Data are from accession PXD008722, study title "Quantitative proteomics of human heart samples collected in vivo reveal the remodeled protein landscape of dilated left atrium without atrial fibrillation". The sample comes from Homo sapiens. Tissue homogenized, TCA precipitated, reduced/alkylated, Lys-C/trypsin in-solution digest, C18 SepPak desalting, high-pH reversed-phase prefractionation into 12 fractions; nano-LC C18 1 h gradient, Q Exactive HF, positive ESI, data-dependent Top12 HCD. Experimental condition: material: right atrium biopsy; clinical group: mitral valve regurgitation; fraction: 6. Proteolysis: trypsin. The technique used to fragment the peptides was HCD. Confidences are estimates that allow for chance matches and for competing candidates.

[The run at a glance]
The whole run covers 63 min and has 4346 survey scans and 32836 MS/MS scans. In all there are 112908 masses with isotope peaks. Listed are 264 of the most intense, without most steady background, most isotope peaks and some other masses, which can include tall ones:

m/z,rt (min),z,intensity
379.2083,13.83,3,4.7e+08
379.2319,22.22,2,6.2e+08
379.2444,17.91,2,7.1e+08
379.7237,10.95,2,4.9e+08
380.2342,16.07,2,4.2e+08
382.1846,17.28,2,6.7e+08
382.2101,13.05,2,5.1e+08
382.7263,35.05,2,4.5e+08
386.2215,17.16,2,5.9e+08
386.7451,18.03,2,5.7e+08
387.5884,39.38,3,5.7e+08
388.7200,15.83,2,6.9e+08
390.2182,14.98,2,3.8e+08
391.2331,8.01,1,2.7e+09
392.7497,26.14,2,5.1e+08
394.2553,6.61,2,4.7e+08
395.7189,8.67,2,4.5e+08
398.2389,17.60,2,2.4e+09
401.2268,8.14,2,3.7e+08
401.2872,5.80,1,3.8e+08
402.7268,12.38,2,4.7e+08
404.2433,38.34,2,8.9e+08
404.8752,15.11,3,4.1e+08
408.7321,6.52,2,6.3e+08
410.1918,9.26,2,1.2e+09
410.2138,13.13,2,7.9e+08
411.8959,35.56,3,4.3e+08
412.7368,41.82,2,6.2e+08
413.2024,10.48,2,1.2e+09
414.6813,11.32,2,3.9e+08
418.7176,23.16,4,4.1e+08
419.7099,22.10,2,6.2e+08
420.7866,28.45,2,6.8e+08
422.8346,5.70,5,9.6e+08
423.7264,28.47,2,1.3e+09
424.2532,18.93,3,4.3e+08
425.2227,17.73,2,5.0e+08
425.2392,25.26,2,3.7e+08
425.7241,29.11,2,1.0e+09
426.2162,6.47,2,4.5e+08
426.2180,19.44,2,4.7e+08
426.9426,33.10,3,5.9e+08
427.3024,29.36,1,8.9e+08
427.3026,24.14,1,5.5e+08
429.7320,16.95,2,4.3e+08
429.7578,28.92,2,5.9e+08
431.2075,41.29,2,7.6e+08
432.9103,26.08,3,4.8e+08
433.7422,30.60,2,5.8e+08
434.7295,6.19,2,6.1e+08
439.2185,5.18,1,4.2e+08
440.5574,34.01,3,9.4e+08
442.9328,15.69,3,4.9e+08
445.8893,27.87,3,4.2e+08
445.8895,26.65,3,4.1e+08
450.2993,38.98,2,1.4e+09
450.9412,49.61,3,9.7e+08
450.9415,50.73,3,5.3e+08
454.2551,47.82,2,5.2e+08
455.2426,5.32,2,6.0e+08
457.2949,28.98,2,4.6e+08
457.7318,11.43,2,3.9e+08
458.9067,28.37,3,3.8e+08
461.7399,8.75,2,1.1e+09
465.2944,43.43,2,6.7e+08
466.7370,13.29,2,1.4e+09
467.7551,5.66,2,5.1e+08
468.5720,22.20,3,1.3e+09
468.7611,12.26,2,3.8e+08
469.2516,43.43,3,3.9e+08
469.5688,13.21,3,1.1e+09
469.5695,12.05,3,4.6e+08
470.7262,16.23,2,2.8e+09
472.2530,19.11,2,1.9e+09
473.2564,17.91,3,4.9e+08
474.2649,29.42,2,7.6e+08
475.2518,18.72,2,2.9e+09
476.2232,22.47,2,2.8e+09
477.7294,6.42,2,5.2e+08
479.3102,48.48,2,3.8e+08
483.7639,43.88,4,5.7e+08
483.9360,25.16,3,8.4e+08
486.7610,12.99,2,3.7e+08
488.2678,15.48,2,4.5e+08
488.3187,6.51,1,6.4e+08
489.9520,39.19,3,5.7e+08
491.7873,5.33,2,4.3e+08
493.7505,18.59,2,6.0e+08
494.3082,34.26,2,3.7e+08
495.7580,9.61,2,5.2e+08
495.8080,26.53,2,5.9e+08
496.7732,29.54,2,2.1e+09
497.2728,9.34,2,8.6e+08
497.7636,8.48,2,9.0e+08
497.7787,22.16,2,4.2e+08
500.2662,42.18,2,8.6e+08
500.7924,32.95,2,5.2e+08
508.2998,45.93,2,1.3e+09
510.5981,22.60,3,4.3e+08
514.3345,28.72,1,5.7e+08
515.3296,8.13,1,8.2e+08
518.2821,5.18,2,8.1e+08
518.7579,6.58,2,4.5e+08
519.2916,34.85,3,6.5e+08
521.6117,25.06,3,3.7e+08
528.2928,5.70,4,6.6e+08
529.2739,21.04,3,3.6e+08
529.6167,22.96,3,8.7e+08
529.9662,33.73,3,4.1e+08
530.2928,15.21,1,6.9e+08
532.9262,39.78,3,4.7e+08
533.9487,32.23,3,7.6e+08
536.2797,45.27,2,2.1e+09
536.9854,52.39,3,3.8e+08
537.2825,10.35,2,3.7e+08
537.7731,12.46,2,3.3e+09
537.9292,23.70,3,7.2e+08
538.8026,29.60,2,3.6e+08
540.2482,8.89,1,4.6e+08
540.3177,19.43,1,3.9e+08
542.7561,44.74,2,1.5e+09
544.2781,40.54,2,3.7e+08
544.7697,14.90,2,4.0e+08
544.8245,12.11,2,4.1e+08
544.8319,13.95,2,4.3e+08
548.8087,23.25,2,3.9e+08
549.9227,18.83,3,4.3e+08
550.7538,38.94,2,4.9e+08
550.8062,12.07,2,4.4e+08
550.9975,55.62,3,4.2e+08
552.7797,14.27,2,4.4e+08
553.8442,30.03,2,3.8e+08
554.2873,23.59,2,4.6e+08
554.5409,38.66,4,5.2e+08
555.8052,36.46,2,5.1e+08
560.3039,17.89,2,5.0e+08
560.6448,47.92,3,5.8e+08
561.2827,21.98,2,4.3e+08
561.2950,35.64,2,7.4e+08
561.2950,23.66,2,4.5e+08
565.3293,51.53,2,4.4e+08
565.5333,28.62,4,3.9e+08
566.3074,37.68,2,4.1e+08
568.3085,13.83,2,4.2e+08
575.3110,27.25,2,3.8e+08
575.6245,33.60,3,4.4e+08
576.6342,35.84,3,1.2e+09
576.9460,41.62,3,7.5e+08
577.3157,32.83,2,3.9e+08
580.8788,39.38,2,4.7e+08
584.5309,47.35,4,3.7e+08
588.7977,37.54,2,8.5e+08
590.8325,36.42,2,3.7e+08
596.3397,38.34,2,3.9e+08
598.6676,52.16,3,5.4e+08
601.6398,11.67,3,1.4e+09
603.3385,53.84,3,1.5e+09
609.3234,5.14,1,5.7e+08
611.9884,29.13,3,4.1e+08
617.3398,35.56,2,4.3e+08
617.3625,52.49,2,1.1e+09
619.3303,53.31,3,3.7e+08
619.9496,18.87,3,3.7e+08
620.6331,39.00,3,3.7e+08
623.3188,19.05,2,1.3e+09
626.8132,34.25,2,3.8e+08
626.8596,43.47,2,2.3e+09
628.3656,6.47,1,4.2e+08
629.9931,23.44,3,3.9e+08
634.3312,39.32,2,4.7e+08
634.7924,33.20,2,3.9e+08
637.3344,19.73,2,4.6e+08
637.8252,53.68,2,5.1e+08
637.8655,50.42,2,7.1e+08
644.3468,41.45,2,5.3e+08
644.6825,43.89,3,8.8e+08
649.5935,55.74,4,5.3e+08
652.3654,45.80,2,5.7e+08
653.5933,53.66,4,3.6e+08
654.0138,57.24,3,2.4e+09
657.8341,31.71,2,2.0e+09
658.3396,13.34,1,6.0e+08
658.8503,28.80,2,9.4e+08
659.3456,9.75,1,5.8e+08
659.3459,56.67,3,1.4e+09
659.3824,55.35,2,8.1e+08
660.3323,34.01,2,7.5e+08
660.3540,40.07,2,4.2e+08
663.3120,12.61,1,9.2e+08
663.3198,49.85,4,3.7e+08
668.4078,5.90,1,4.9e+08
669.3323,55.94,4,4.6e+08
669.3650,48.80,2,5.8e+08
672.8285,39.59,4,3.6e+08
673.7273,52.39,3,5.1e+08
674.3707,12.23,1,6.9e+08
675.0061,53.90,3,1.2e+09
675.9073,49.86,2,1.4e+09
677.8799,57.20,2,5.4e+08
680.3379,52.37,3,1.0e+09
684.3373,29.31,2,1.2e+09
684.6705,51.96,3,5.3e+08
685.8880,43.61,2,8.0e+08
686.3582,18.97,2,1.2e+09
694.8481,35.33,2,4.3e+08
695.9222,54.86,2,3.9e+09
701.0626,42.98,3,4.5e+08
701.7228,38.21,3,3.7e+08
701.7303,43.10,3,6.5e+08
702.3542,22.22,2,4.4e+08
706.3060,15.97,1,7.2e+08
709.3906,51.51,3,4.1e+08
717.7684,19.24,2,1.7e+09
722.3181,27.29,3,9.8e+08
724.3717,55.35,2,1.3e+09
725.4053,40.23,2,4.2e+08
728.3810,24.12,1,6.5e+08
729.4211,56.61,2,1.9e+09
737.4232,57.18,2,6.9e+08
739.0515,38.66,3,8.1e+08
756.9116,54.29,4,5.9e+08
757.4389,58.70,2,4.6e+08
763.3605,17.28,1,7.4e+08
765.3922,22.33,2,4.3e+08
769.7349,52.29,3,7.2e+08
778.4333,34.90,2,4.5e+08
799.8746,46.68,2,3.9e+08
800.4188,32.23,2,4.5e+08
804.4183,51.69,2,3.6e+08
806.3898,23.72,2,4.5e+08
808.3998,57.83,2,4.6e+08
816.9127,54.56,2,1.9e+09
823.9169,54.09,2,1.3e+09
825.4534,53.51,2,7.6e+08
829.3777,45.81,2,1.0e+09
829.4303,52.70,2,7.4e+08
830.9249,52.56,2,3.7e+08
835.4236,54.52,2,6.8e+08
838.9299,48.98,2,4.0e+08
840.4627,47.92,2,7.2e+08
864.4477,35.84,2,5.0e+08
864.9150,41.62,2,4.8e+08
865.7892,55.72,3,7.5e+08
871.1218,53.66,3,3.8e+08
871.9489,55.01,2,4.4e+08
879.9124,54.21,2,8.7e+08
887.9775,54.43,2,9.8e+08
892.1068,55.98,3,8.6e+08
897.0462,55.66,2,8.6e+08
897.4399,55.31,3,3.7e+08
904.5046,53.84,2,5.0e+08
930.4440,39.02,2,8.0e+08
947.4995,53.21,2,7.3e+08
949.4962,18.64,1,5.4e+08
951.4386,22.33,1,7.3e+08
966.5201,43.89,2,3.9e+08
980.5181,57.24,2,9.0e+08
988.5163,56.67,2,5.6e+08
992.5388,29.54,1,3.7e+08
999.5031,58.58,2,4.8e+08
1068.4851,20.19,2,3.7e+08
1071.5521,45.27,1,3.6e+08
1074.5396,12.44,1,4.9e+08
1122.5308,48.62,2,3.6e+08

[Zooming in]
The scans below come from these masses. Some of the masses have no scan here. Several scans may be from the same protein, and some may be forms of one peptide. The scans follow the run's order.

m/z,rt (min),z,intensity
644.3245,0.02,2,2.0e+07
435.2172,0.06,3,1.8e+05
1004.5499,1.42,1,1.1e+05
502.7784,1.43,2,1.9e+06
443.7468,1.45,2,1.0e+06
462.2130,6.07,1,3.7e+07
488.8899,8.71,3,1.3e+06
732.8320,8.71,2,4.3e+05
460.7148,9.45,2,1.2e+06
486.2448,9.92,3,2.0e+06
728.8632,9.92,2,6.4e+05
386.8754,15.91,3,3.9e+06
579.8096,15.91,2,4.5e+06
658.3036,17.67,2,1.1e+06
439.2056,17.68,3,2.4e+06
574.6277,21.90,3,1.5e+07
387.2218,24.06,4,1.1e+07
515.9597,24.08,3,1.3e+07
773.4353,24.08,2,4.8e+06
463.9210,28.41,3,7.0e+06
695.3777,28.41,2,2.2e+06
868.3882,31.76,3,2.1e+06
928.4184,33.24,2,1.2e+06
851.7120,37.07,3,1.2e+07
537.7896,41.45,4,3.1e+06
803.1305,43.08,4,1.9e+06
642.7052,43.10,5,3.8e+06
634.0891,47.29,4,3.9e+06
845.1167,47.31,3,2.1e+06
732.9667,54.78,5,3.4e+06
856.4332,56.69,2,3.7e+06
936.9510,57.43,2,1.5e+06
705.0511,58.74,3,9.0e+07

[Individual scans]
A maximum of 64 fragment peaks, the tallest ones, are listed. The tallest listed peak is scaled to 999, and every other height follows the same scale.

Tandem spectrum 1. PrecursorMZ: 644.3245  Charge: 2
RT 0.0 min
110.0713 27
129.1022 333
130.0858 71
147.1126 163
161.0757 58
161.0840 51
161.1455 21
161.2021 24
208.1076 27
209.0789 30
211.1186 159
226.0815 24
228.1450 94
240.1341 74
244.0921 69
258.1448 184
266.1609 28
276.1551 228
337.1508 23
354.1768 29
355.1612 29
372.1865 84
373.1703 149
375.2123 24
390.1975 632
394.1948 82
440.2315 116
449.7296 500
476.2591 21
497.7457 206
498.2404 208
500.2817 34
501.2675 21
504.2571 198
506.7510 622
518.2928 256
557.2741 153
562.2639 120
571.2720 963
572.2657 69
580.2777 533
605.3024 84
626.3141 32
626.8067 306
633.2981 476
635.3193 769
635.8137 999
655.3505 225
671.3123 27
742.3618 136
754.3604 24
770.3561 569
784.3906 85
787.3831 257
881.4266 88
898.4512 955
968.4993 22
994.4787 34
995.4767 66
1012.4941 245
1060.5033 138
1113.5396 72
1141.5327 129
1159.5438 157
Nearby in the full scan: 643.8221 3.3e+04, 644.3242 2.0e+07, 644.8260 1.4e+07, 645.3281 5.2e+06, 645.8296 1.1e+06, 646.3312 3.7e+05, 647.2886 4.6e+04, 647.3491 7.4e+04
Interpreted peaks:
147.1126: y1
276.1551: y2
390.1975: y3
518.2928: y4
655.3505: y5
784.3906: y6
1060.5033: y8
228.1450: b2
375.2123: b3
504.2571: b4
633.2981: b5
770.3561: b6
898.4512: b7
449.7296: b7 2+
1012.4941: b8
506.7510: b8 2+
1141.5327: b9
571.2720: b9 2+
129.1022: y1-H2O
130.0858: y1-NH3
258.1448: y2-H2O
372.1865: y3-H2O
373.1703: y3-NH3
500.2817: y4-H2O
501.2675: y4-NH3
211.1186: b2-NH3
881.4266: b7-NH3
994.4787: b8-H2O
995.4767: b8-NH3
497.7457: b8-H2O 2+
498.2404: b8-NH3 2+
562.2639: b9-H2O 2+
476.2591: a4
605.3024: a5
742.3618: a6
1113.5396: a9
635.3193: precursor-H2O 2+
635.8137: precursor-NH3 2+
226.0815: internal NE-H2O
244.0921: internal NE
266.1609: internal HK
110.0713: Imm-H
Leading candidate: ARFEEHKNEK
Posterior probability: 99%

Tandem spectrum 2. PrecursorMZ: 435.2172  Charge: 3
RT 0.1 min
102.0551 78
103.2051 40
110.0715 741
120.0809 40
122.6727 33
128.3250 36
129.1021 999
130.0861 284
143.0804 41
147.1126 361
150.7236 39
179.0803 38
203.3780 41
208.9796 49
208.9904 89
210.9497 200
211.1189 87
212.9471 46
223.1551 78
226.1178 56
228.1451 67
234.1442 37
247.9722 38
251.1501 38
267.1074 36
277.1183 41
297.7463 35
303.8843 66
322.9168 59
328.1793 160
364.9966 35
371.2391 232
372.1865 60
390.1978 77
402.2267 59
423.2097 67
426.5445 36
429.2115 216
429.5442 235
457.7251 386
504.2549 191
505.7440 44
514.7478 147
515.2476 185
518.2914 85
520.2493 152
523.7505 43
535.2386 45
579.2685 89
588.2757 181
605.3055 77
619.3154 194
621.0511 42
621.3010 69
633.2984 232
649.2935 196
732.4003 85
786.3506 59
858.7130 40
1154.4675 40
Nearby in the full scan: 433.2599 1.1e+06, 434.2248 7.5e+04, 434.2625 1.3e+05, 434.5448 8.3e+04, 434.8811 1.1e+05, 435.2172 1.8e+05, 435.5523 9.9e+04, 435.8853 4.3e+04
Interpreted peaks:
147.1126: y1
390.1978: y3
518.2914: y4
228.1451: b2
504.2549: b4
633.2984: b5
786.3506: b6
457.7251: b7 2+
514.7478: b8 2+
579.2685: b9 2+
129.1021: y1-H2O
130.0861: y1-NH3
372.1865: y3-H2O
211.1189: b2-NH3
505.7440: b8-H2O 2+
605.3055: a5
429.2115: precursor-H2O 3+
429.5442: precursor-NH3 3+
277.1183: internal FE
102.0551: Imm-E
110.0715: Imm-H
120.0809: Imm-F
515.2476: b8 2+ isotope
Leading candidate: ARFEEH[+15.9949]KNEK
Posterior probability: 45%

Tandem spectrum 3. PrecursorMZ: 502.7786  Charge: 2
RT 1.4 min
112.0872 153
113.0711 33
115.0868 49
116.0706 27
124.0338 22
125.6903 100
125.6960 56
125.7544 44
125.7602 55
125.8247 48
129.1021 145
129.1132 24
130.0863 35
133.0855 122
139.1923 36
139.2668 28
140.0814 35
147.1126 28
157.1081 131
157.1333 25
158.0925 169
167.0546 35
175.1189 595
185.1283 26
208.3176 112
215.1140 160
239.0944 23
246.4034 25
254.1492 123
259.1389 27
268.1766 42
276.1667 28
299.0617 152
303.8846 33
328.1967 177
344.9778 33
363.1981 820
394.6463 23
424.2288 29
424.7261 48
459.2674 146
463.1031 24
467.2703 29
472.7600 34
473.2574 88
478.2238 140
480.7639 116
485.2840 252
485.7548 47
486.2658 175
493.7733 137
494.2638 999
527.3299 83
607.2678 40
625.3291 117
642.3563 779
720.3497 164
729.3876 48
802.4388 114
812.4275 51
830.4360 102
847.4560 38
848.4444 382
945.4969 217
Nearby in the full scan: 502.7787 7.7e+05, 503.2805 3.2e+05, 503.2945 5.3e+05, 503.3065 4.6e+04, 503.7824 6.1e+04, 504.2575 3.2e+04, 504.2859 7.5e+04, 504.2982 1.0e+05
Interpreted peaks:
175.1189: y1
276.1667: y2
363.1981: y3
478.2238: y4
607.2678: y5
720.3497: y6
848.4444: y7
424.7261: y7 2+
527.3299: b4
642.3563: b5
729.3876: b6
830.4360: b7
157.1081: y1-H2O
158.0925: y1-NH3
259.1389: y2-NH3
268.1766: b2-NH3
625.3291: b5-NH3
812.4275: b7-H2O
129.1132: a1
802.4388: a7
493.7733: precursor-H2O 2+
494.2638: precursor-NH3 2+
112.0872: Imm-R-NH3
Leading candidate: RKLEDSTR
Posterior probability: 99%

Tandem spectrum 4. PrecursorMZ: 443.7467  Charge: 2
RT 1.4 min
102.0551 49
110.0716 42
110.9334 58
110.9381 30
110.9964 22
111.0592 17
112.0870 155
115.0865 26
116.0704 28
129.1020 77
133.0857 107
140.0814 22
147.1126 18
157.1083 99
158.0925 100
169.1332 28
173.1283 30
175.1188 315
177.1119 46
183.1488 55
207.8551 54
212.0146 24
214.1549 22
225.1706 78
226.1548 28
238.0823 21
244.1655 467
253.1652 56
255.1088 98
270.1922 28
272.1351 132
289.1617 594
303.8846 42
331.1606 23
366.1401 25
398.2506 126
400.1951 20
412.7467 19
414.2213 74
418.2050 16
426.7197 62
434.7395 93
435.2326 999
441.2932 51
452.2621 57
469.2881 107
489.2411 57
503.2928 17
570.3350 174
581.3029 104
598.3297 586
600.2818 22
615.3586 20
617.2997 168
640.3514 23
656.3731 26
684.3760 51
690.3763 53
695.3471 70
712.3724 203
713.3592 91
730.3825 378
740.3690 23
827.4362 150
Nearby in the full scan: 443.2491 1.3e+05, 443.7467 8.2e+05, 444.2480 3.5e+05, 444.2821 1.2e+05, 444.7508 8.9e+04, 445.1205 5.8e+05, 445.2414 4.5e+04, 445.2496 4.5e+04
Interpreted peaks:
175.1188: y1
289.1617: y2
418.2050: y3
489.2411: y4
617.2997: y5
730.3825: y6
270.1922: b2
398.2506: b3
469.2881: b4
598.3297: b5
712.3724: b6
157.1083: y1-H2O
158.0925: y1-NH3
272.1351: y2-NH3
400.1951: y3-H2O
713.3592: y6-NH3
253.1652: b2-NH3
452.2621: b4-NH3
581.3029: b5-NH3
695.3471: b6-NH3
441.2932: a4
570.3350: a5
684.3760: a6
434.7395: precursor-H2O 2+
435.2326: precursor-NH3 2+
102.0551: Imm-E
112.0870: Imm-R-NH3
Leading candidate: RLQAENR
Posterior probability: 99%

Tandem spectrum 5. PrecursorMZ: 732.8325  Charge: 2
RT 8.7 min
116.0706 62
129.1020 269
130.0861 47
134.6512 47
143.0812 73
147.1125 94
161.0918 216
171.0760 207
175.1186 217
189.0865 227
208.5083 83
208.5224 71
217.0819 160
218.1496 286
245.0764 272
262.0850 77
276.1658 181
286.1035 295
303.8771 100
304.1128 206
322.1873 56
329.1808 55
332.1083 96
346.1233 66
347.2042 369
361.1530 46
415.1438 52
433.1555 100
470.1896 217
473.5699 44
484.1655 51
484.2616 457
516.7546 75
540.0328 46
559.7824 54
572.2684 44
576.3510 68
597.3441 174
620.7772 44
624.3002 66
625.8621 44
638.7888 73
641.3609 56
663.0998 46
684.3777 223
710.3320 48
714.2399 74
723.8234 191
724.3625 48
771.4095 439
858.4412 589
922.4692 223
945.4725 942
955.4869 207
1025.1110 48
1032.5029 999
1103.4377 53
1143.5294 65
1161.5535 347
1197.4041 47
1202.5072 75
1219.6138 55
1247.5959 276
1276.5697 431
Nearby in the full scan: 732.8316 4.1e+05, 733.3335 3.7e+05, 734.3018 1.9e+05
Interpreted peaks:
175.1186: y1
276.1658: y2
347.2042: y3
484.2616: y4
597.3441: y5
684.3777: y6
771.4095: y7
858.4412: y8
945.4725: y9
1032.5029: y10
516.7546: y10 2+
1161.5535: y11
1276.5697: y12
638.7888: y12 2+
189.0865: b2
304.1128: b3
433.1555: b4
1143.5294: y11-H2O
572.2684: y11-H2O 2+
171.0760: b2-H2O
286.1035: b3-H2O
415.1438: b4-H2O
161.0918: a2
723.8234: precursor-H2O 2+
217.0819: internal TD
245.0764: internal DE
322.1873: internal LHA
332.1083: internal DES
346.1233: internal TDE
Leading candidate: STDESSSSSLHATR
Posterior probability: 99%

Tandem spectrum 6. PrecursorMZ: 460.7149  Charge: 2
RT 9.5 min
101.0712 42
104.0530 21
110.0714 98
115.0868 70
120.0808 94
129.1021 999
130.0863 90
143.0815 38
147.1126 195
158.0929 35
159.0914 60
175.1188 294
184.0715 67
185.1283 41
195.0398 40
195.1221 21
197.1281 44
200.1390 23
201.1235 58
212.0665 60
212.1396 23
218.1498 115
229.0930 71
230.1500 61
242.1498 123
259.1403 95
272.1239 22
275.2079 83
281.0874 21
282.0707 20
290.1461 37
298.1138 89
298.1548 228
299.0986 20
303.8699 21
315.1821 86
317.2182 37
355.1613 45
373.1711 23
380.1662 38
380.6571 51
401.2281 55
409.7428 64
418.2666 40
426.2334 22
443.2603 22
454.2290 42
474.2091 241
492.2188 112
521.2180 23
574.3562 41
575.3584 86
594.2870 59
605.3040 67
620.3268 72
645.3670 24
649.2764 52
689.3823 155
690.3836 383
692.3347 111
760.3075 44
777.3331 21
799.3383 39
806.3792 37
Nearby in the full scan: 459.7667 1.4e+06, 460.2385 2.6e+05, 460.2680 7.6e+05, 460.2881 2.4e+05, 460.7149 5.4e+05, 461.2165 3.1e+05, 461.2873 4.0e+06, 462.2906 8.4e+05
Interpreted peaks:
175.1188: y1
290.1461: y2
492.2188: y3
605.3040: y4
692.3347: y5
806.3792: y6
229.0930: b2
158.0929: y1-NH3
474.2091: y3-H2O
212.0665: b2-NH3
298.1138: b3-H2O
299.0986: b3-NH3
159.0914: Imm-W
Leading candidate: NNSLW[+15.9949]DR
Posterior probability: 90%

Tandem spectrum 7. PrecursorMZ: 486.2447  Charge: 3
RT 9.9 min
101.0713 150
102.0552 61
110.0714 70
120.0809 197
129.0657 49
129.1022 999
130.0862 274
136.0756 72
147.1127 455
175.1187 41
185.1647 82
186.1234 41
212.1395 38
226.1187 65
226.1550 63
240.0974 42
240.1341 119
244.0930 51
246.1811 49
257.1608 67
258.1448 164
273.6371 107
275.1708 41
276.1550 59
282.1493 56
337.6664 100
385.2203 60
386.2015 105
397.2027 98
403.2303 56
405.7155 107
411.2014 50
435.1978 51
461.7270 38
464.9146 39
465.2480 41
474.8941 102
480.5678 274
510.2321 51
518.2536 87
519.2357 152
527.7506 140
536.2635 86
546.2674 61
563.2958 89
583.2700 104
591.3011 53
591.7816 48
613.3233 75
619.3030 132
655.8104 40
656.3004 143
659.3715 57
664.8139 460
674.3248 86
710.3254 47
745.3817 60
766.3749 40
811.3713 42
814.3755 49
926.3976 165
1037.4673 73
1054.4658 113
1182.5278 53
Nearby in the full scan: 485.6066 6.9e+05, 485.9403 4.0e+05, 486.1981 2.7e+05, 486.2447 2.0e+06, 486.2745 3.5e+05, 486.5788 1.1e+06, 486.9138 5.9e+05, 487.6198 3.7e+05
Interpreted peaks:
147.1127: y1
275.1708: y2
403.2303: y3
518.2536: y4
619.3030: y5
766.3749: y6
664.8139: y10 2+
563.2958: b4
282.1493: b4 2+
527.7506: b8 2+
591.7816: b9 2+
655.8104: b10 2+
129.1022: y1-H2O
130.0862: y1-NH3
257.1608: y2-H2O
258.1448: y2-NH3
385.2203: y3-H2O
386.2015: y3-NH3
656.3004: y10-NH3 2+
546.2674: b4-NH3
273.6371: b4-NH3 2+
674.3248: b5-NH3
337.6664: b5-NH3 2+
411.2014: b6-NH3 2+
461.7270: b7-NH3 2+
1037.4673: b8-NH3
519.2357: b8-NH3 2+
583.2700: b9-NH3 2+
480.5678: precursor-NH3 3+
244.0930: internal DQ
435.1978: internal YRD
101.0713: Imm-Q
120.0809: Imm-F
136.0756: Imm-Y
Leading candidate: KYRDQFTDQQK
Posterior probability: 99%

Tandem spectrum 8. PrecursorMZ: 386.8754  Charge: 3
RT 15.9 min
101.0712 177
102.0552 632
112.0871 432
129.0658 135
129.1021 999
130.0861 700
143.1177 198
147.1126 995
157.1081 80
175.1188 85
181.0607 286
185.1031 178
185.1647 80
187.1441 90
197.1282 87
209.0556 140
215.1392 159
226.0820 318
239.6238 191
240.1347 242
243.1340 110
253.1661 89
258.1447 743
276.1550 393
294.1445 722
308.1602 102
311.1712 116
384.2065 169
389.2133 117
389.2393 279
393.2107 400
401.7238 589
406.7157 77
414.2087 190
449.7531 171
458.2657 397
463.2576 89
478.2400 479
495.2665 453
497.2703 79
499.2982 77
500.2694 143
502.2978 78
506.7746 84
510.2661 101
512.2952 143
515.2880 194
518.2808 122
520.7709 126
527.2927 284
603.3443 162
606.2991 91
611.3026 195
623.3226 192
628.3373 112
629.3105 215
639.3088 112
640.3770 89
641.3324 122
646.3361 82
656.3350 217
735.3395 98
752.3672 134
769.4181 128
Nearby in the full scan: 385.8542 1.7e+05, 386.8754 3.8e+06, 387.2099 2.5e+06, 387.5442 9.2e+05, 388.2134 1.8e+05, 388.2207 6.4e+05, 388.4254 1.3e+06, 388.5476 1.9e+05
Interpreted peaks:
147.1126: y1
276.1550: y2
389.2393: y3
518.2808: y4
646.3361: y5
401.7238: y6 2+
458.2657: y7 2+
515.2880: y8 2+
641.3324: b5
129.1021: y1-H2O
130.0861: y1-NH3
258.1447: y2-H2O
500.2694: y4-H2O
629.3105: y5-NH3
393.2107: y6-NH3 2+
449.7531: y7-NH3 2+
506.7746: y8-NH3 2+
226.0820: b2-H2O
495.2665: b4-H2O
623.3226: b5-H2O
752.3672: b6-H2O
102.0552: a1
215.1392: internal EI-CO
243.1340: internal EI
414.2087: internal RQE
512.2952: internal NLRQ
527.2927: internal LRQE
101.0712: Imm-Q
112.0871: Imm-R-NH3
Leading candidate: ENLRQEIEK
Posterior probability: 99%

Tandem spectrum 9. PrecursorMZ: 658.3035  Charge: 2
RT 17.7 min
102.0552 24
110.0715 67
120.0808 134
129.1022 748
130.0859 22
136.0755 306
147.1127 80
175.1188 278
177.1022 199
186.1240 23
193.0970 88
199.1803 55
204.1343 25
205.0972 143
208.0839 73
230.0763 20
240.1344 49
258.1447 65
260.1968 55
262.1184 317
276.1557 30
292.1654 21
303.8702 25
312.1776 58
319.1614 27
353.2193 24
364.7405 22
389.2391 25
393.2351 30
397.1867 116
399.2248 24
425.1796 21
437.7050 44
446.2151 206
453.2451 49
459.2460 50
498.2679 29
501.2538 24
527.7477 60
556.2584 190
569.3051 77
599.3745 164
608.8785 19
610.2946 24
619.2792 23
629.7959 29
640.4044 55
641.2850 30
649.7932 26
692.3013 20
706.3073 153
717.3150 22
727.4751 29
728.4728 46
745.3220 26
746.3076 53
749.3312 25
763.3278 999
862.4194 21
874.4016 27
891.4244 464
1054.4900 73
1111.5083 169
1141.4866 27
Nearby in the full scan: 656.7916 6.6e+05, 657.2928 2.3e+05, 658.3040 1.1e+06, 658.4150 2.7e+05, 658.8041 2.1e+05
Interpreted peaks:
175.1188: y1
312.1776: y2
459.2460: y3
619.2792: y4
706.3073: y5
763.3278: y6
891.4244: y7
446.2151: y7 2+
1054.4900: y8
527.7477: y8 2+
1111.5083: y9
556.2584: y9 2+
629.7959: y10 2+
205.0972: b2
262.1184: b3
425.1796: b4
610.2946: b6
1141.4866: b10
745.3220: y6-H2O
746.3076: y6-NH3
874.4016: y7-NH3
437.7050: y7-NH3 2+
177.1022: a2
397.1867: a4
649.7932: precursor-NH3 2+
186.1240: internal KG
292.1654: internal YK
110.0715: Imm-H
120.0808: Imm-F
136.0755: Imm-Y
Leading candidate: GFGYKGSC[+57.0215]FHR
Posterior probability: 99%

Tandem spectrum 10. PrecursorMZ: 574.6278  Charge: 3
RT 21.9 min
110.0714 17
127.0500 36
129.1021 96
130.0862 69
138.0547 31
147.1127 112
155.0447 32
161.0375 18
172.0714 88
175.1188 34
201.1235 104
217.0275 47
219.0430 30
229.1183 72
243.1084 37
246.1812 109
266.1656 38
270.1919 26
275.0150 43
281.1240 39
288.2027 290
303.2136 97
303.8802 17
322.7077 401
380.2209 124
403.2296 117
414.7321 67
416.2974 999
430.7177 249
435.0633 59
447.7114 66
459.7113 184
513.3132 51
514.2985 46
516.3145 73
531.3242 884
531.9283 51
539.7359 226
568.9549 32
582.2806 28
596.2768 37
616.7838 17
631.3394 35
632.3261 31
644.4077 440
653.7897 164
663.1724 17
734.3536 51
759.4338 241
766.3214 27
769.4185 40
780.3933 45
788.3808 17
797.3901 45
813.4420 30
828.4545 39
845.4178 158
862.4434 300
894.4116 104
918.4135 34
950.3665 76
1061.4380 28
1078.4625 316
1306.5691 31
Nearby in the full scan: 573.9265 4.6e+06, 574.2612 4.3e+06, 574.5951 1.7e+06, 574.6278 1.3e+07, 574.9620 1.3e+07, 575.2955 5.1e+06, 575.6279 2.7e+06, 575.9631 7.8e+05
Interpreted peaks: -
Leading candidate: no peptide assigned

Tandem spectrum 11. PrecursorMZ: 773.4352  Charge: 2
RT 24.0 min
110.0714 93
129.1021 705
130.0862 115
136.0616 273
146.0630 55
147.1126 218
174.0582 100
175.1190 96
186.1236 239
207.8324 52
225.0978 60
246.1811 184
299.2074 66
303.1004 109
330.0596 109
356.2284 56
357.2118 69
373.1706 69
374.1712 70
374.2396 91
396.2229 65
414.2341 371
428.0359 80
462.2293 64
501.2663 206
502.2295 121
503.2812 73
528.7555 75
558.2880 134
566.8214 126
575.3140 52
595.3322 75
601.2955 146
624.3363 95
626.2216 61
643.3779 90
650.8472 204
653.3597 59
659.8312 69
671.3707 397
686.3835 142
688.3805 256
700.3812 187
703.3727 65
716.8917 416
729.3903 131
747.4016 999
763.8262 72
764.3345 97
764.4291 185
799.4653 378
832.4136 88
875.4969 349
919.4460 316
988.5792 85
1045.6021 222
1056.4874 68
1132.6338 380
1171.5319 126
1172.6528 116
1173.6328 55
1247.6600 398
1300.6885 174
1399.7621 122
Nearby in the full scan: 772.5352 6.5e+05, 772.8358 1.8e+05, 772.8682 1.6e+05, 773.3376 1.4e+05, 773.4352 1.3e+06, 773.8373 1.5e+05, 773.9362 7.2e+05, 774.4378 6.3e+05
Interpreted peaks:
147.1126: y1
246.1811: y2
374.2396: y3
503.2812: y4
747.4016: y6
875.4969: y7
988.5792: y8
1045.6021: y9
1132.6338: y10
566.8214: y10 2+
1247.6600: y11
624.3363: y11 2+
688.3805: y12 2+
716.8917: y13 2+
299.2074: b3
414.2341: b4
501.2663: b5
558.2880: b6
671.3707: b7
799.4653: b8
1300.6885: b12
650.8472: b12 2+
1399.7621: b13
700.3812: b13 2+
129.1021: y1-H2O
130.0862: y1-NH3
356.2284: y3-H2O
357.2118: y3-NH3
729.3903: y6-H2O
396.2229: b4-H2O
653.3597: b7-H2O
643.3779: a7
764.4291: precursor-H2O 2+
186.1236: internal GK
373.1706: internal DSGL
374.1712: internal PFE
502.2295: internal PFEQ
601.2955: internal PFEQV
Leading candidate: LGKDSGLKPFEQVK
Posterior probability: 99%

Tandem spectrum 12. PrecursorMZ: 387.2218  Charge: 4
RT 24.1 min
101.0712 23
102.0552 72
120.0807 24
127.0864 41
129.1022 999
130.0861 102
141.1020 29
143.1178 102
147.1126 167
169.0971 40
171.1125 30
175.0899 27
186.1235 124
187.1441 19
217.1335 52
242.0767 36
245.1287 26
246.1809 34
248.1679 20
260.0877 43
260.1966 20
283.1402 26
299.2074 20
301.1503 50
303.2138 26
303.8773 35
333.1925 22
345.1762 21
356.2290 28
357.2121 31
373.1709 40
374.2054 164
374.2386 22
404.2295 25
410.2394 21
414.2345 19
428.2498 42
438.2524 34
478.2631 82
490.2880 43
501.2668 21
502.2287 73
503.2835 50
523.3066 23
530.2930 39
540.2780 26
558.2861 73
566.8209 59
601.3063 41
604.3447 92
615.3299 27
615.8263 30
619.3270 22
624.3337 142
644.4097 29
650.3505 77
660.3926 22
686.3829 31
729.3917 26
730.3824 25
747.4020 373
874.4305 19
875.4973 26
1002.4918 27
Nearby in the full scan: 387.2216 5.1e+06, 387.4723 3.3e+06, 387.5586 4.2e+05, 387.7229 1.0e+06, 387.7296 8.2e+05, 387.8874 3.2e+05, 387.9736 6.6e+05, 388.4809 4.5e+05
Same neutral mass as scan 11, at another charge and at about the same time. Shared peaks include scan 11's y1, y2, y3, y4, y6, y7, y10 2+ and y11 2+.
Interpreted peaks:
147.1126: y1
246.1809: y2
374.2386: y3
503.2835: y4
650.3505: y5
747.4020: y6
374.2054: y6 2+
875.4973: y7
438.2524: y7 2+
523.3066: y9 2+
566.8209: y10 2+
624.3337: y11 2+
478.2631: y13 3+
171.1125: b2
299.2074: b3
414.2345: b4
501.2668: b5
558.2861: b6
129.1022: y1-H2O
130.0861: y1-NH3
356.2290: y3-H2O
357.2121: y3-NH3
729.3917: y6-H2O
730.3824: y6-NH3
615.3299: y11-H2O 2+
615.8263: y11-NH3 2+
141.1020: b3-H2O 2+
540.2780: b6-H2O
143.1178: a2
530.2930: a6
186.1235: internal GK
217.1335: internal PF-CO
242.0767: internal DSG-H2O
245.1287: internal PF
260.0877: internal DSG
301.1503: internal GKD
373.1709: internal DSGL
502.2287: internal PFEQ
101.0712: Imm-Q
102.0552: Imm-E
120.0807: Imm-F
Leading candidate: LGKDSGLKPFEQVK
Posterior probability: 99%

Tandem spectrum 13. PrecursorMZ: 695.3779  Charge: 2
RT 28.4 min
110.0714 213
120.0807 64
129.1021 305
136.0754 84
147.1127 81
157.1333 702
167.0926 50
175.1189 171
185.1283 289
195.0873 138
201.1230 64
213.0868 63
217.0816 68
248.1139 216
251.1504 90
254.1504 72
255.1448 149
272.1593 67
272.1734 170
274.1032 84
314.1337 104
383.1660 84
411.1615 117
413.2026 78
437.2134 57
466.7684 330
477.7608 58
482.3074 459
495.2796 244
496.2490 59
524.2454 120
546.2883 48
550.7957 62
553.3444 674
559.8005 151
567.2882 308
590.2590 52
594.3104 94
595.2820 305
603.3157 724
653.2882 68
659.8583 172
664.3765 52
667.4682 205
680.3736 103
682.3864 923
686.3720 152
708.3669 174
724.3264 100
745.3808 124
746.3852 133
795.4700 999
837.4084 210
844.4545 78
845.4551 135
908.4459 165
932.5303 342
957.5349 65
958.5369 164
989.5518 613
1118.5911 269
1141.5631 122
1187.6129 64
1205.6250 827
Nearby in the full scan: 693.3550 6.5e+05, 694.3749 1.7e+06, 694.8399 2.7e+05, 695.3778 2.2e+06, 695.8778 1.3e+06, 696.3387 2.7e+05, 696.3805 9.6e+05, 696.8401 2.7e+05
Interpreted peaks:
175.1189: y1
272.1734: y2
482.3074: y4
553.3444: y5
682.3864: y6
795.4700: y7
932.5303: y8
466.7684: y8 2+
989.5518: y9
495.2796: y9 2+
1205.6250: y11
603.3157: y11 2+
659.8583: y12 2+
185.1283: b2
272.1593: b3
595.2820: b6
708.3669: b7
837.4084: b8
908.4459: b9
1118.5911: b11
559.8005: b11 2+
255.1448: y2-NH3
664.3765: y6-H2O
1187.6129: y11-H2O
594.3104: y11-H2O 2+
254.1504: b3-H2O
157.1333: a2
567.2882: a6
680.3736: a7
686.3720: precursor-H2O 2+
167.0926: internal GH-CO
195.0873: internal GH
201.1230: internal IS
217.0816: internal SE
251.1504: internal HL
274.1032: internal SEG
411.1615: internal SEGH
437.2134: internal EGHL
110.0714: Imm-H
Leading candidate: AISEGHLEAPLPR
Posterior probability: 99%

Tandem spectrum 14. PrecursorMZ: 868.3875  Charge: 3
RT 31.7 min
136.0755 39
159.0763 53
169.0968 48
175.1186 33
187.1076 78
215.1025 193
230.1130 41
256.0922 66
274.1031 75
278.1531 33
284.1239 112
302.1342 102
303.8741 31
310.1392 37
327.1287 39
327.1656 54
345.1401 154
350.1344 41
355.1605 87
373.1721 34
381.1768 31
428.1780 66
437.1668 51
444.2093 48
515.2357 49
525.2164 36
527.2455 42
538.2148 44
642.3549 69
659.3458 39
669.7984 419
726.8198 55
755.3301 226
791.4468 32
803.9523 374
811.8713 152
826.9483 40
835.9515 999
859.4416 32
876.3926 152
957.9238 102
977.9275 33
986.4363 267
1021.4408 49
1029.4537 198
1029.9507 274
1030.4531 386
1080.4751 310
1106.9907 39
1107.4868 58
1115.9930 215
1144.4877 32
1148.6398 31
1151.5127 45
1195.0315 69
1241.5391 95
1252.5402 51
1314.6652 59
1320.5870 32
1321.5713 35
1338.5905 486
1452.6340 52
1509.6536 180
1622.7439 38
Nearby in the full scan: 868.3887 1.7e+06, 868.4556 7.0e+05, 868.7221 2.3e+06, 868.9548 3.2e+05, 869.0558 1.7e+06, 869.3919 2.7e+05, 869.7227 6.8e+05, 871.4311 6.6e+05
Interpreted peaks:
278.1531: y2
525.2164: y4
1029.4537: y8
515.2357: y8 2+
1144.4877: y9
1241.5391: y10
1338.5905: y11
669.7984: y11 2+
1452.6340: y12
726.8198: y12 2+
1509.6536: y13
755.3301: y13 2+
1622.7439: y14
811.8713: y14 2+
876.3926: y15 2+
957.9238: y16 2+
986.4363: y17 2+
1029.9507: y18 2+
1080.4751: y19 2+
1115.9930: y20 2+
1195.0315: y22 2+
1252.5402: y23 2+
215.1025: b2
302.1342: b3
373.1721: b4
444.2093: b5
1151.5127: b12
1320.5870: y11-H2O
1321.5713: y11-NH3
977.9275: y17-NH3 2+
1021.4408: y18-NH3 2+
1106.9907: y20-H2O 2+
1107.4868: y20-NH3 2+
284.1239: b3-H2O
355.1605: b4-H2O
527.2455: b6-H2O
187.1076: a2
159.0763: internal SA
230.1130: internal SAA
256.0922: internal DSA-H2O
274.1031: internal DSA
310.1392: internal PPD
345.1401: internal DSAA
350.1344: internal GYE
437.1668: internal SGYE
136.0755: Imm-Y
1030.4531: y18 2+ isotope
Leading candidate: VDSAATSGYEIGNPPDYRGQSC[+57.0215]MK
Posterior probability: 99%

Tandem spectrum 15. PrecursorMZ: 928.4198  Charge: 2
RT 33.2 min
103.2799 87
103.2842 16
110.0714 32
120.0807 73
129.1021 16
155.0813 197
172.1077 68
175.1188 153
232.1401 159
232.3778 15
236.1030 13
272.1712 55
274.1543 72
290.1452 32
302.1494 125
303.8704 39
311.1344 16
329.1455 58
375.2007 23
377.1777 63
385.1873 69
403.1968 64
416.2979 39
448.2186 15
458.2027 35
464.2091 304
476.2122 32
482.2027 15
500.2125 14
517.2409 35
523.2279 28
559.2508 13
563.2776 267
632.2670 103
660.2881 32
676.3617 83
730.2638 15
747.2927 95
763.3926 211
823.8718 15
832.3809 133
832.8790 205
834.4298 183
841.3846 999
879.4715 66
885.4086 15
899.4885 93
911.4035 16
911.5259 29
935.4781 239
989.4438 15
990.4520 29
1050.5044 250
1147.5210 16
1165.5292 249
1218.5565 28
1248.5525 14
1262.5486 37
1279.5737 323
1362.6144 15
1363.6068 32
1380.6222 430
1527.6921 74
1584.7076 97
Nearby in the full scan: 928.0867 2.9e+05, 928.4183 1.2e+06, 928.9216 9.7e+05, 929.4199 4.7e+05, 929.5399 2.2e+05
Interpreted peaks:
175.1188: y1
290.1452: y2
377.1777: y3
464.2091: y4
563.2776: y5
676.3617: y6
763.3926: y7
834.4298: y8
935.4781: y9
1050.5044: y10
1165.5292: y11
1279.5737: y12
1380.6222: y13
1527.6921: y14
1584.7076: y15
841.3846: y16 2+
329.1455: b4
476.2122: b5
517.2409: y10-NH3 2+
1147.5210: y11-H2O
1262.5486: y12-NH3
1362.6144: y13-H2O
1363.6068: y13-NH3
832.3809: y16-H2O 2+
832.8790: y16-NH3 2+
311.1344: b4-H2O
458.2027: b5-H2O
559.2508: b6-H2O
448.2186: a5
155.0813: internal PG
302.1494: internal PGF
403.1968: internal PGFT
632.2670: internal PGFTND
120.0807: Imm-F
Leading candidate: SSPGFTNDDTASIVSSDR
Posterior probability: 99%

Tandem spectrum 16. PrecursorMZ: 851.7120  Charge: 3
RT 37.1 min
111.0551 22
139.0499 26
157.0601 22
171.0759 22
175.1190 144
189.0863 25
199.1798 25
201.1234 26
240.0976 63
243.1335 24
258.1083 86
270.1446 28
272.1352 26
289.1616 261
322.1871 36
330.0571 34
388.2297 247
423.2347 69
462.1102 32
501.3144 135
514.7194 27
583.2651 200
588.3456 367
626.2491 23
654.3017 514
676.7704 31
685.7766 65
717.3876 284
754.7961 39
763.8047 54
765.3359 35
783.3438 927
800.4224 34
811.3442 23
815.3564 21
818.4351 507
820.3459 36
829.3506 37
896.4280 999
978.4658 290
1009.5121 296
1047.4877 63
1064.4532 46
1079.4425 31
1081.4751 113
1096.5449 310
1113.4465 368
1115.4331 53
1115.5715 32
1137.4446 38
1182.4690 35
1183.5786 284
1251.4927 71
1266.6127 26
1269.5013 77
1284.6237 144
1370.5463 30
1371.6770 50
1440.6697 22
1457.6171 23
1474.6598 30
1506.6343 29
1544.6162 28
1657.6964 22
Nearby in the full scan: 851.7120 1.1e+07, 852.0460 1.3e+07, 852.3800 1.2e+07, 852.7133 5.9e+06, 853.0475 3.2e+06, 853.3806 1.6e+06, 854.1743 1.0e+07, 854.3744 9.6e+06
Interpreted peaks: -
Leading candidate: unassigned

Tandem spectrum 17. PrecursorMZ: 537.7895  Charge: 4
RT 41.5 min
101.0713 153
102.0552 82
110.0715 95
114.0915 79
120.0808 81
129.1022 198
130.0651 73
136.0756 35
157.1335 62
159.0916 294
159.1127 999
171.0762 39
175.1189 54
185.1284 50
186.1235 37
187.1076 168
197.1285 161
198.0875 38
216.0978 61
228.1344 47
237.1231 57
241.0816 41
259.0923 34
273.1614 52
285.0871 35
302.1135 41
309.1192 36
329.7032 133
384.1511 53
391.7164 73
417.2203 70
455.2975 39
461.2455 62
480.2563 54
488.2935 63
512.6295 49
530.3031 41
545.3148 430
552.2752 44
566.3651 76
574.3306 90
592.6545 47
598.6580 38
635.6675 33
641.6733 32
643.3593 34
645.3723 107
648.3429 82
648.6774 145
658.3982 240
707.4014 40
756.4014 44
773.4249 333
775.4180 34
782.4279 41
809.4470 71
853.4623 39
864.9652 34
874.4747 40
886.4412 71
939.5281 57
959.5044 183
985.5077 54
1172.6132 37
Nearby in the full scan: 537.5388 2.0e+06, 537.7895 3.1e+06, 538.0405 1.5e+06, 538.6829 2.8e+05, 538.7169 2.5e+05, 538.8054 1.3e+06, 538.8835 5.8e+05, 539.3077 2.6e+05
Interpreted peaks:
488.2935: y4
545.3148: y5
273.1614: y5 2+
658.3982: y6
329.7032: y6 2+
773.4249: y7
959.5044: y8
480.2563: y8 2+
1172.6132: y10
643.3593: y11 2+
707.4014: y12 2+
809.4470: y14 2+
187.1076: b2
129.1022: y1-H2O
756.4014: y7-NH3
864.9652: y15-NH3 2+
159.1127: a2
198.0875: internal QS-H2O
216.0978: internal QS
228.1344: internal VQ
302.1135: internal WD
455.2975: internal KLNV
101.0713: Imm-Q
120.0808: Imm-F
159.0916: Imm-W
Leading candidate: SVQSQGFKLNVWDIGGQRK at M+1
Posterior probability: 99%

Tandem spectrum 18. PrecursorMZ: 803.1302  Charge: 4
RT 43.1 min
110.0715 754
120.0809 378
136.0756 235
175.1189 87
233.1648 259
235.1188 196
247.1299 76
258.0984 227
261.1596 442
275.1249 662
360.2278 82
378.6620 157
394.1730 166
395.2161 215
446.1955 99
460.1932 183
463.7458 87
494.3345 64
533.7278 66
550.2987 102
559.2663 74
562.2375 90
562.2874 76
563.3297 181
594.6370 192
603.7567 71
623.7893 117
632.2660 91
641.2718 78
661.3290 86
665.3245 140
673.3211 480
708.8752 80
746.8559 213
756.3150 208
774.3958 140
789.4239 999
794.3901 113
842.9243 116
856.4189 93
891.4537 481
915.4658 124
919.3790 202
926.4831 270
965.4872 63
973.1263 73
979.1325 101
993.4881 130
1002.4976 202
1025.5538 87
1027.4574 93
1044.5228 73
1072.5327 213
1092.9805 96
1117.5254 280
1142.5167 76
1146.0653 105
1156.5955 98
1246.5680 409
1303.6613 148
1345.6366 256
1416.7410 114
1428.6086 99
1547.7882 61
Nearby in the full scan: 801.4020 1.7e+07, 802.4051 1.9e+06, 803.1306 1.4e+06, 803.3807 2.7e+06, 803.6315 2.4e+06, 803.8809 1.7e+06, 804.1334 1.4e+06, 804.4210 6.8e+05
Interpreted peaks:
563.3297: y4
789.4239: y6
395.2161: y6 2+
926.4831: y7
463.7458: y7 2+
1025.5538: y8
1156.5955: y9
1303.6613: y10
1416.7410: y11
708.8752: y11 2+
1547.7882: y12
774.3958: y12 2+
842.9243: y13 2+
562.2874: y13 3+
891.4537: y14 2+
594.6370: y14 3+
993.4881: y16 2+
1072.5327: y18 2+
1146.0653: y19 2+
979.1325: y25 3+
275.1249: b2
756.3150: b7
378.6620: b7 2+
919.3790: b8
460.1932: b8 2+
533.7278: b9 2+
562.2375: b10 2+
641.2718: b12 2+
1428.6086: b13
1027.4574: b18 2+
1092.9805: b19 2+
1142.5167: b20 2+
394.1730: b3-H2O
603.7567: b11-H2O 2+
632.2660: b12-H2O 2+
247.1299: a2
233.1648: internal LF-CO
235.1188: internal PH
261.1596: internal LF
110.0715: Imm-H
120.0809: Imm-F
136.0756: Imm-Y
Leading candidate: HHHTDGAYFGTGFPHMLFMVHPEYRPK
Posterior probability: 99%

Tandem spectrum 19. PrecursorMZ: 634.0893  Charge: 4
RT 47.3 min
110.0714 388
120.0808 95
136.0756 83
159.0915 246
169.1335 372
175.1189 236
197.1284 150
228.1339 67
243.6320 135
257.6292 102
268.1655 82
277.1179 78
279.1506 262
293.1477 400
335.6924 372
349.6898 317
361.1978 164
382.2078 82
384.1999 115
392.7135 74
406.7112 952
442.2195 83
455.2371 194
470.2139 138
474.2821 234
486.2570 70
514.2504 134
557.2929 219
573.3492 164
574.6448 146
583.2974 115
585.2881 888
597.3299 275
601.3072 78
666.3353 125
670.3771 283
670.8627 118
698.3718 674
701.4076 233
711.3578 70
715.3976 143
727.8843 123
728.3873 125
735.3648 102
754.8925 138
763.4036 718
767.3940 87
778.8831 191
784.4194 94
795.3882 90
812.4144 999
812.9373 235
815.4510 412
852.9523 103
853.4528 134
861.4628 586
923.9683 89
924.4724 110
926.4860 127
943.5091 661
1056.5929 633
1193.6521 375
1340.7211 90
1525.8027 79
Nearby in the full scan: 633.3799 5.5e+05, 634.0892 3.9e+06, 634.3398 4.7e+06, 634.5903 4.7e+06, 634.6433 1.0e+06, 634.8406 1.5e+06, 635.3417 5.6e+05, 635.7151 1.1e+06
Interpreted peaks:
175.1189: y1
361.1978: y2
474.2821: y3
573.3492: y4
701.4076: y6
815.4510: y7
943.5091: y8
1056.5929: y9
1193.6521: y10
597.3299: y10 2+
1340.7211: y11
670.8627: y11 2+
727.8843: y12 2+
1525.8027: y13
763.4036: y13 2+
812.9373: y14 2+
861.4628: y15 2+
574.6448: y15 3+
728.3873: y19 3+
514.2504: b4
257.6292: b4 2+
585.2881: b5
293.1477: b5 2+
698.3718: b6
349.6898: b6 2+
812.4144: b7
406.7112: b7 2+
455.2371: b8 2+
926.4860: y8-NH3
754.8925: y13-NH3 2+
852.9523: y15-NH3 2+
795.3882: b7-NH3
486.2570: a4
557.2929: a5
670.3771: a6
784.4194: a7
169.1335: internal PV-CO
197.1284: internal PV
228.1339: internal LN
268.1655: internal PVA
382.2078: internal NPVA
470.2139: internal ANFH
666.3353: internal PVANFH
110.0714: Imm-H
120.0808: Imm-F
136.0756: Imm-Y
159.0915: Imm-W
853.4528: y15-NH3 2+ isotope
Leading candidate: HRGYALNPVANFHLQNGAVLWR
Posterior probability: 99%

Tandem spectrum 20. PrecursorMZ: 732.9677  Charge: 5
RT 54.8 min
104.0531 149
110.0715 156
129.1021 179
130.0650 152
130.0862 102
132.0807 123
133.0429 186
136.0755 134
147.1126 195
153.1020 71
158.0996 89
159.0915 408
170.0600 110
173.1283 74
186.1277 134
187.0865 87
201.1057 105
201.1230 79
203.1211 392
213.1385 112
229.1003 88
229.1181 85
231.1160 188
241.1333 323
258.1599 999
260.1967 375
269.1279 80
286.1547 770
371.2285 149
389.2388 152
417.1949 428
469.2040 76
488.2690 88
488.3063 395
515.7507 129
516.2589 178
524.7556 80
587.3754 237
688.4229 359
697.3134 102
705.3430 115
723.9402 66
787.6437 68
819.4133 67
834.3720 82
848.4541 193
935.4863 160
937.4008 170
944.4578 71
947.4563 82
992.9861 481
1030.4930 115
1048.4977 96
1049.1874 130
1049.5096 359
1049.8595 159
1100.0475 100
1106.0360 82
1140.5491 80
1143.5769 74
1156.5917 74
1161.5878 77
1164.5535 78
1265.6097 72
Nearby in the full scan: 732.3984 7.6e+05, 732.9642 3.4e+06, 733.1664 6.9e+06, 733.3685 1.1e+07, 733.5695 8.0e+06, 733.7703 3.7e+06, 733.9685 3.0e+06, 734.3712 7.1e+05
Interpreted peaks:
147.1126: y1
260.1967: y2
389.2388: y3
488.3063: y4
587.3754: y5
688.4229: y6
848.4541: y7
935.4863: y8
944.4578: y15 2+
992.9861: y16 2+
1100.0475: y18 2+
1156.5917: y19 2+
1049.1874: y26 3+
286.1547: b2
417.1949: b3
516.2589: b4
129.1021: y1-H2O
130.0862: y1-NH3
371.2285: y3-H2O
258.1599: a2
488.2690: a4
173.1283: internal SL-CO
201.1057: internal PM-CO
201.1230: internal SL
203.1211: internal VM-CO
229.1003: internal PM
229.1181: internal VE
231.1160: internal VM
697.3134: internal PMMSLH
104.0531: Imm-M
110.0715: Imm-H
133.0429: Imm-C(cam)
136.0755: Imm-Y
159.0915: Imm-W
Leading candidate: WVMVPMMSLHHLTIPYFRDEELSC[+57.0215]TVVELK
Posterior probability: 99%

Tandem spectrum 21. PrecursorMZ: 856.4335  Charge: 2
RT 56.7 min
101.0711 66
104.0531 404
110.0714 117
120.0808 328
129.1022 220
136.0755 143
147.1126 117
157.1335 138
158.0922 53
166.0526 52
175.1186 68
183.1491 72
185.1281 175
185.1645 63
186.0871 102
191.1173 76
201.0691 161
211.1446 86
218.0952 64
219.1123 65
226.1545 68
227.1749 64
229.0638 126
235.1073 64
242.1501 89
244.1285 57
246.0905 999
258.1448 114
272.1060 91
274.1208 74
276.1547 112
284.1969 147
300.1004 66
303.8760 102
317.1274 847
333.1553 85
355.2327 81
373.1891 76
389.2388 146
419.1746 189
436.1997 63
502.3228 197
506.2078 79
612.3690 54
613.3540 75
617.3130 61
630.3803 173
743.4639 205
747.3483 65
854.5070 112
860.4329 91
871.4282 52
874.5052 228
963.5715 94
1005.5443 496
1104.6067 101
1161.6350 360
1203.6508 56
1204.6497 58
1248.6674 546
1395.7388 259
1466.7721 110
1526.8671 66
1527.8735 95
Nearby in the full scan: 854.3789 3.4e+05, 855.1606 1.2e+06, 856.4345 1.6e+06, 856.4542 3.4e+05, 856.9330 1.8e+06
Interpreted peaks:
147.1126: y1
276.1547: y2
389.2388: y3
502.3228: y4
630.3803: y5
743.4639: y6
874.5052: y7
1005.5443: y8
1104.6067: y9
1161.6350: y10
1248.6674: y11
1395.7388: y12
1466.7721: y13
246.0905: b2
317.1274: b3
129.1022: y1-H2O
258.1448: y2-H2O
612.3690: y5-H2O
613.3540: y5-NH3
229.0638: b2-NH3
300.1004: b3-NH3
218.0952: a2
158.0922: internal NA-CO
186.0871: internal NA
191.1173: internal AF-CO
219.1123: internal AF
227.1749: internal LL
235.1073: internal FS
242.1501: internal LQ
244.1285: internal SGV
333.1553: internal NAF
355.2327: internal LQL
373.1891: internal MLQ
419.1746: internal GVMM
101.0711: Imm-Q
104.0531: Imm-M
120.0808: Imm-F
Leading candidate: MNAFSGVMMLQLLEK
Posterior probability: 99%

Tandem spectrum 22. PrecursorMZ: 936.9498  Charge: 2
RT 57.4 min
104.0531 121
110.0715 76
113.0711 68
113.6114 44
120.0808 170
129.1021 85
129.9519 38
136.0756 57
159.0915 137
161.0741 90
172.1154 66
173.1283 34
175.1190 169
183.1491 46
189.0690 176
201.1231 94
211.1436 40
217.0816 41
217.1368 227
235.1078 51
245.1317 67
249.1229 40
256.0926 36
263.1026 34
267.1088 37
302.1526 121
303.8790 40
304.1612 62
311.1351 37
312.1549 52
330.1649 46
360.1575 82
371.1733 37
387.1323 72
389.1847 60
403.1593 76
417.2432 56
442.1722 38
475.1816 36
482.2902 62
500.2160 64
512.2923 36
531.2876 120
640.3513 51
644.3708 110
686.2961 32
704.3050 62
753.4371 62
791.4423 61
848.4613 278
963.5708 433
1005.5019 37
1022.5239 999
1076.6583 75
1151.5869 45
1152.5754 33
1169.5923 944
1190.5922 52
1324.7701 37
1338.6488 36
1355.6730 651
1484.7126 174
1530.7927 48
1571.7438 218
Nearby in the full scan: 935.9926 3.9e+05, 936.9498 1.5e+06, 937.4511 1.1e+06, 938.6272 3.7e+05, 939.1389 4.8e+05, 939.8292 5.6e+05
Interpreted peaks:
175.1190: y1
304.1612: y2
417.2432: y3
531.2876: y4
644.3708: y5
791.4423: y6
848.4613: y7
1022.5239: y9
1169.5923: y10
1355.6730: y11
1484.7126: y12
1571.7438: y13
189.0690: b2
302.1526: b3
389.1847: b4
704.3050: b6
1005.5019: y9-NH3
1151.5869: y10-H2O
1152.5754: y10-NH3
1338.6488: y11-NH3
371.1733: b4-H2O
500.2160: b5-H2O
686.2961: b6-H2O
161.0741: a2
173.1283: internal LS-CO
201.1231: internal LS
217.0816: internal SE
217.1368: internal ML-CO
235.1078: internal FS
245.1317: internal ML
312.1549: internal LSE-H2O
330.1649: internal LSE
403.1593: internal SEW
104.0531: Imm-M
120.0808: Imm-F
159.0915: Imm-W
Leading candidate: GMLSEWFSSGFLNLER
Posterior probability: 99%

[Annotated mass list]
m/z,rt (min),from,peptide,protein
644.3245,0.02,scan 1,ARFEEHKNEK,NDUFB9
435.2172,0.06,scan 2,ARFEEH[+15.9949]KNEK (only a guess),"NDUFB9, if the peptide is right"
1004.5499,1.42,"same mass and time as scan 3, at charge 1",RKLEDSTR,DSP
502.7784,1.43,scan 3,RKLEDSTR,DSP
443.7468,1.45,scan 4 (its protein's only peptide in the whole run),RLQAENR,CCDC85B (rests on one peptide)
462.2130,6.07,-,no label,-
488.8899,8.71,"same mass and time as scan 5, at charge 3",STDESSSSSLHATR,FXR2
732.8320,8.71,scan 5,STDESSSSSLHATR,FXR2
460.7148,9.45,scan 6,NNSLW[+15.9949]DR,ACSL1
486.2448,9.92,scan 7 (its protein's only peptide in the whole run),KYRDQFTDQQK,MYO1B (rests on one peptide)
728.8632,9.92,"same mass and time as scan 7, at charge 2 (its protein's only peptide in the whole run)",KYRDQFTDQQK,MYO1B (rests on one peptide)
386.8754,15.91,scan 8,ENLRQEIEK,DSP
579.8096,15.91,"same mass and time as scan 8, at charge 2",ENLRQEIEK,DSP
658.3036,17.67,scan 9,GFGYKGSC[+57.0215]FHR,PPIA
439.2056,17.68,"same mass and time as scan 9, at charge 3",GFGYKGSC[+57.0215]FHR,PPIA
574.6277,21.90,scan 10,no label,-
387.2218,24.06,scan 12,LGKDSGLKPFEQVK,ACSL1
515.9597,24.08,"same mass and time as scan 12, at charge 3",LGKDSGLKPFEQVK,ACSL1
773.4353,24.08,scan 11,LGKDSGLKPFEQVK,ACSL1
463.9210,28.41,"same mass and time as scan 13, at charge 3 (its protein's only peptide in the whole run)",AISEGHLEAPLPR,TRARG1 (rests on one peptide)
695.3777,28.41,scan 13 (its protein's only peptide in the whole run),AISEGHLEAPLPR,TRARG1 (rests on one peptide)
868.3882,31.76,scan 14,VDSAATSGYEIGNPPDYRGQSC[+57.0215]MK,ACP1
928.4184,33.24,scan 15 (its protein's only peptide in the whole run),SSPGFTNDDTASIVSSDR,LRRFIP2 (rests on one peptide)
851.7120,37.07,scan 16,no label,-
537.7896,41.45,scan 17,SVQSQGFKLNVWDIGGQRK at M+1,ARL3
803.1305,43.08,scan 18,HHHTDGAYFGTGFPHMLFMVHPEYRPK,CSNK2B
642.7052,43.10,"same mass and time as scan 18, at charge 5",HHHTDGAYFGTGFPHMLFMVHPEYRPK,CSNK2B
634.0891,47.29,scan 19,HRGYALNPVANFHLQNGAVLWR,MLYCD
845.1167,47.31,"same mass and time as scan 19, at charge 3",HRGYALNPVANFHLQNGAVLWR,MLYCD
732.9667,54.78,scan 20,WVMVPMMSLHHLTIPYFRDEELSC[+57.0215]TVVELK,SERPINA3
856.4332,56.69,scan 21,MNAFSGVMMLQLLEK,ECHDC1
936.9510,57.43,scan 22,GMLSEWFSSGFLNLER,MLYCD
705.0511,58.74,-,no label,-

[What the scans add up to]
- Scans 3 and 8: 2 peptides of Desmoplakin (DSP, P15924). These scans cover residues 1778-1786 and 1915-1922 of its 2871 residues.
- Scans 6, 11 and 12: 2 peptides of Long-chain-fatty-acid--CoA ligase 1 (ACSL1, P33121). These scans cover residues 408-414 and 641-654 of its 698 residues.
- Scans 19 and 22: 2 peptides of Malonyl-CoA decarboxylase, mitochondrial (MLYCD, O95822). These scans cover residues 184-199 and 411-432 of its 493 residues.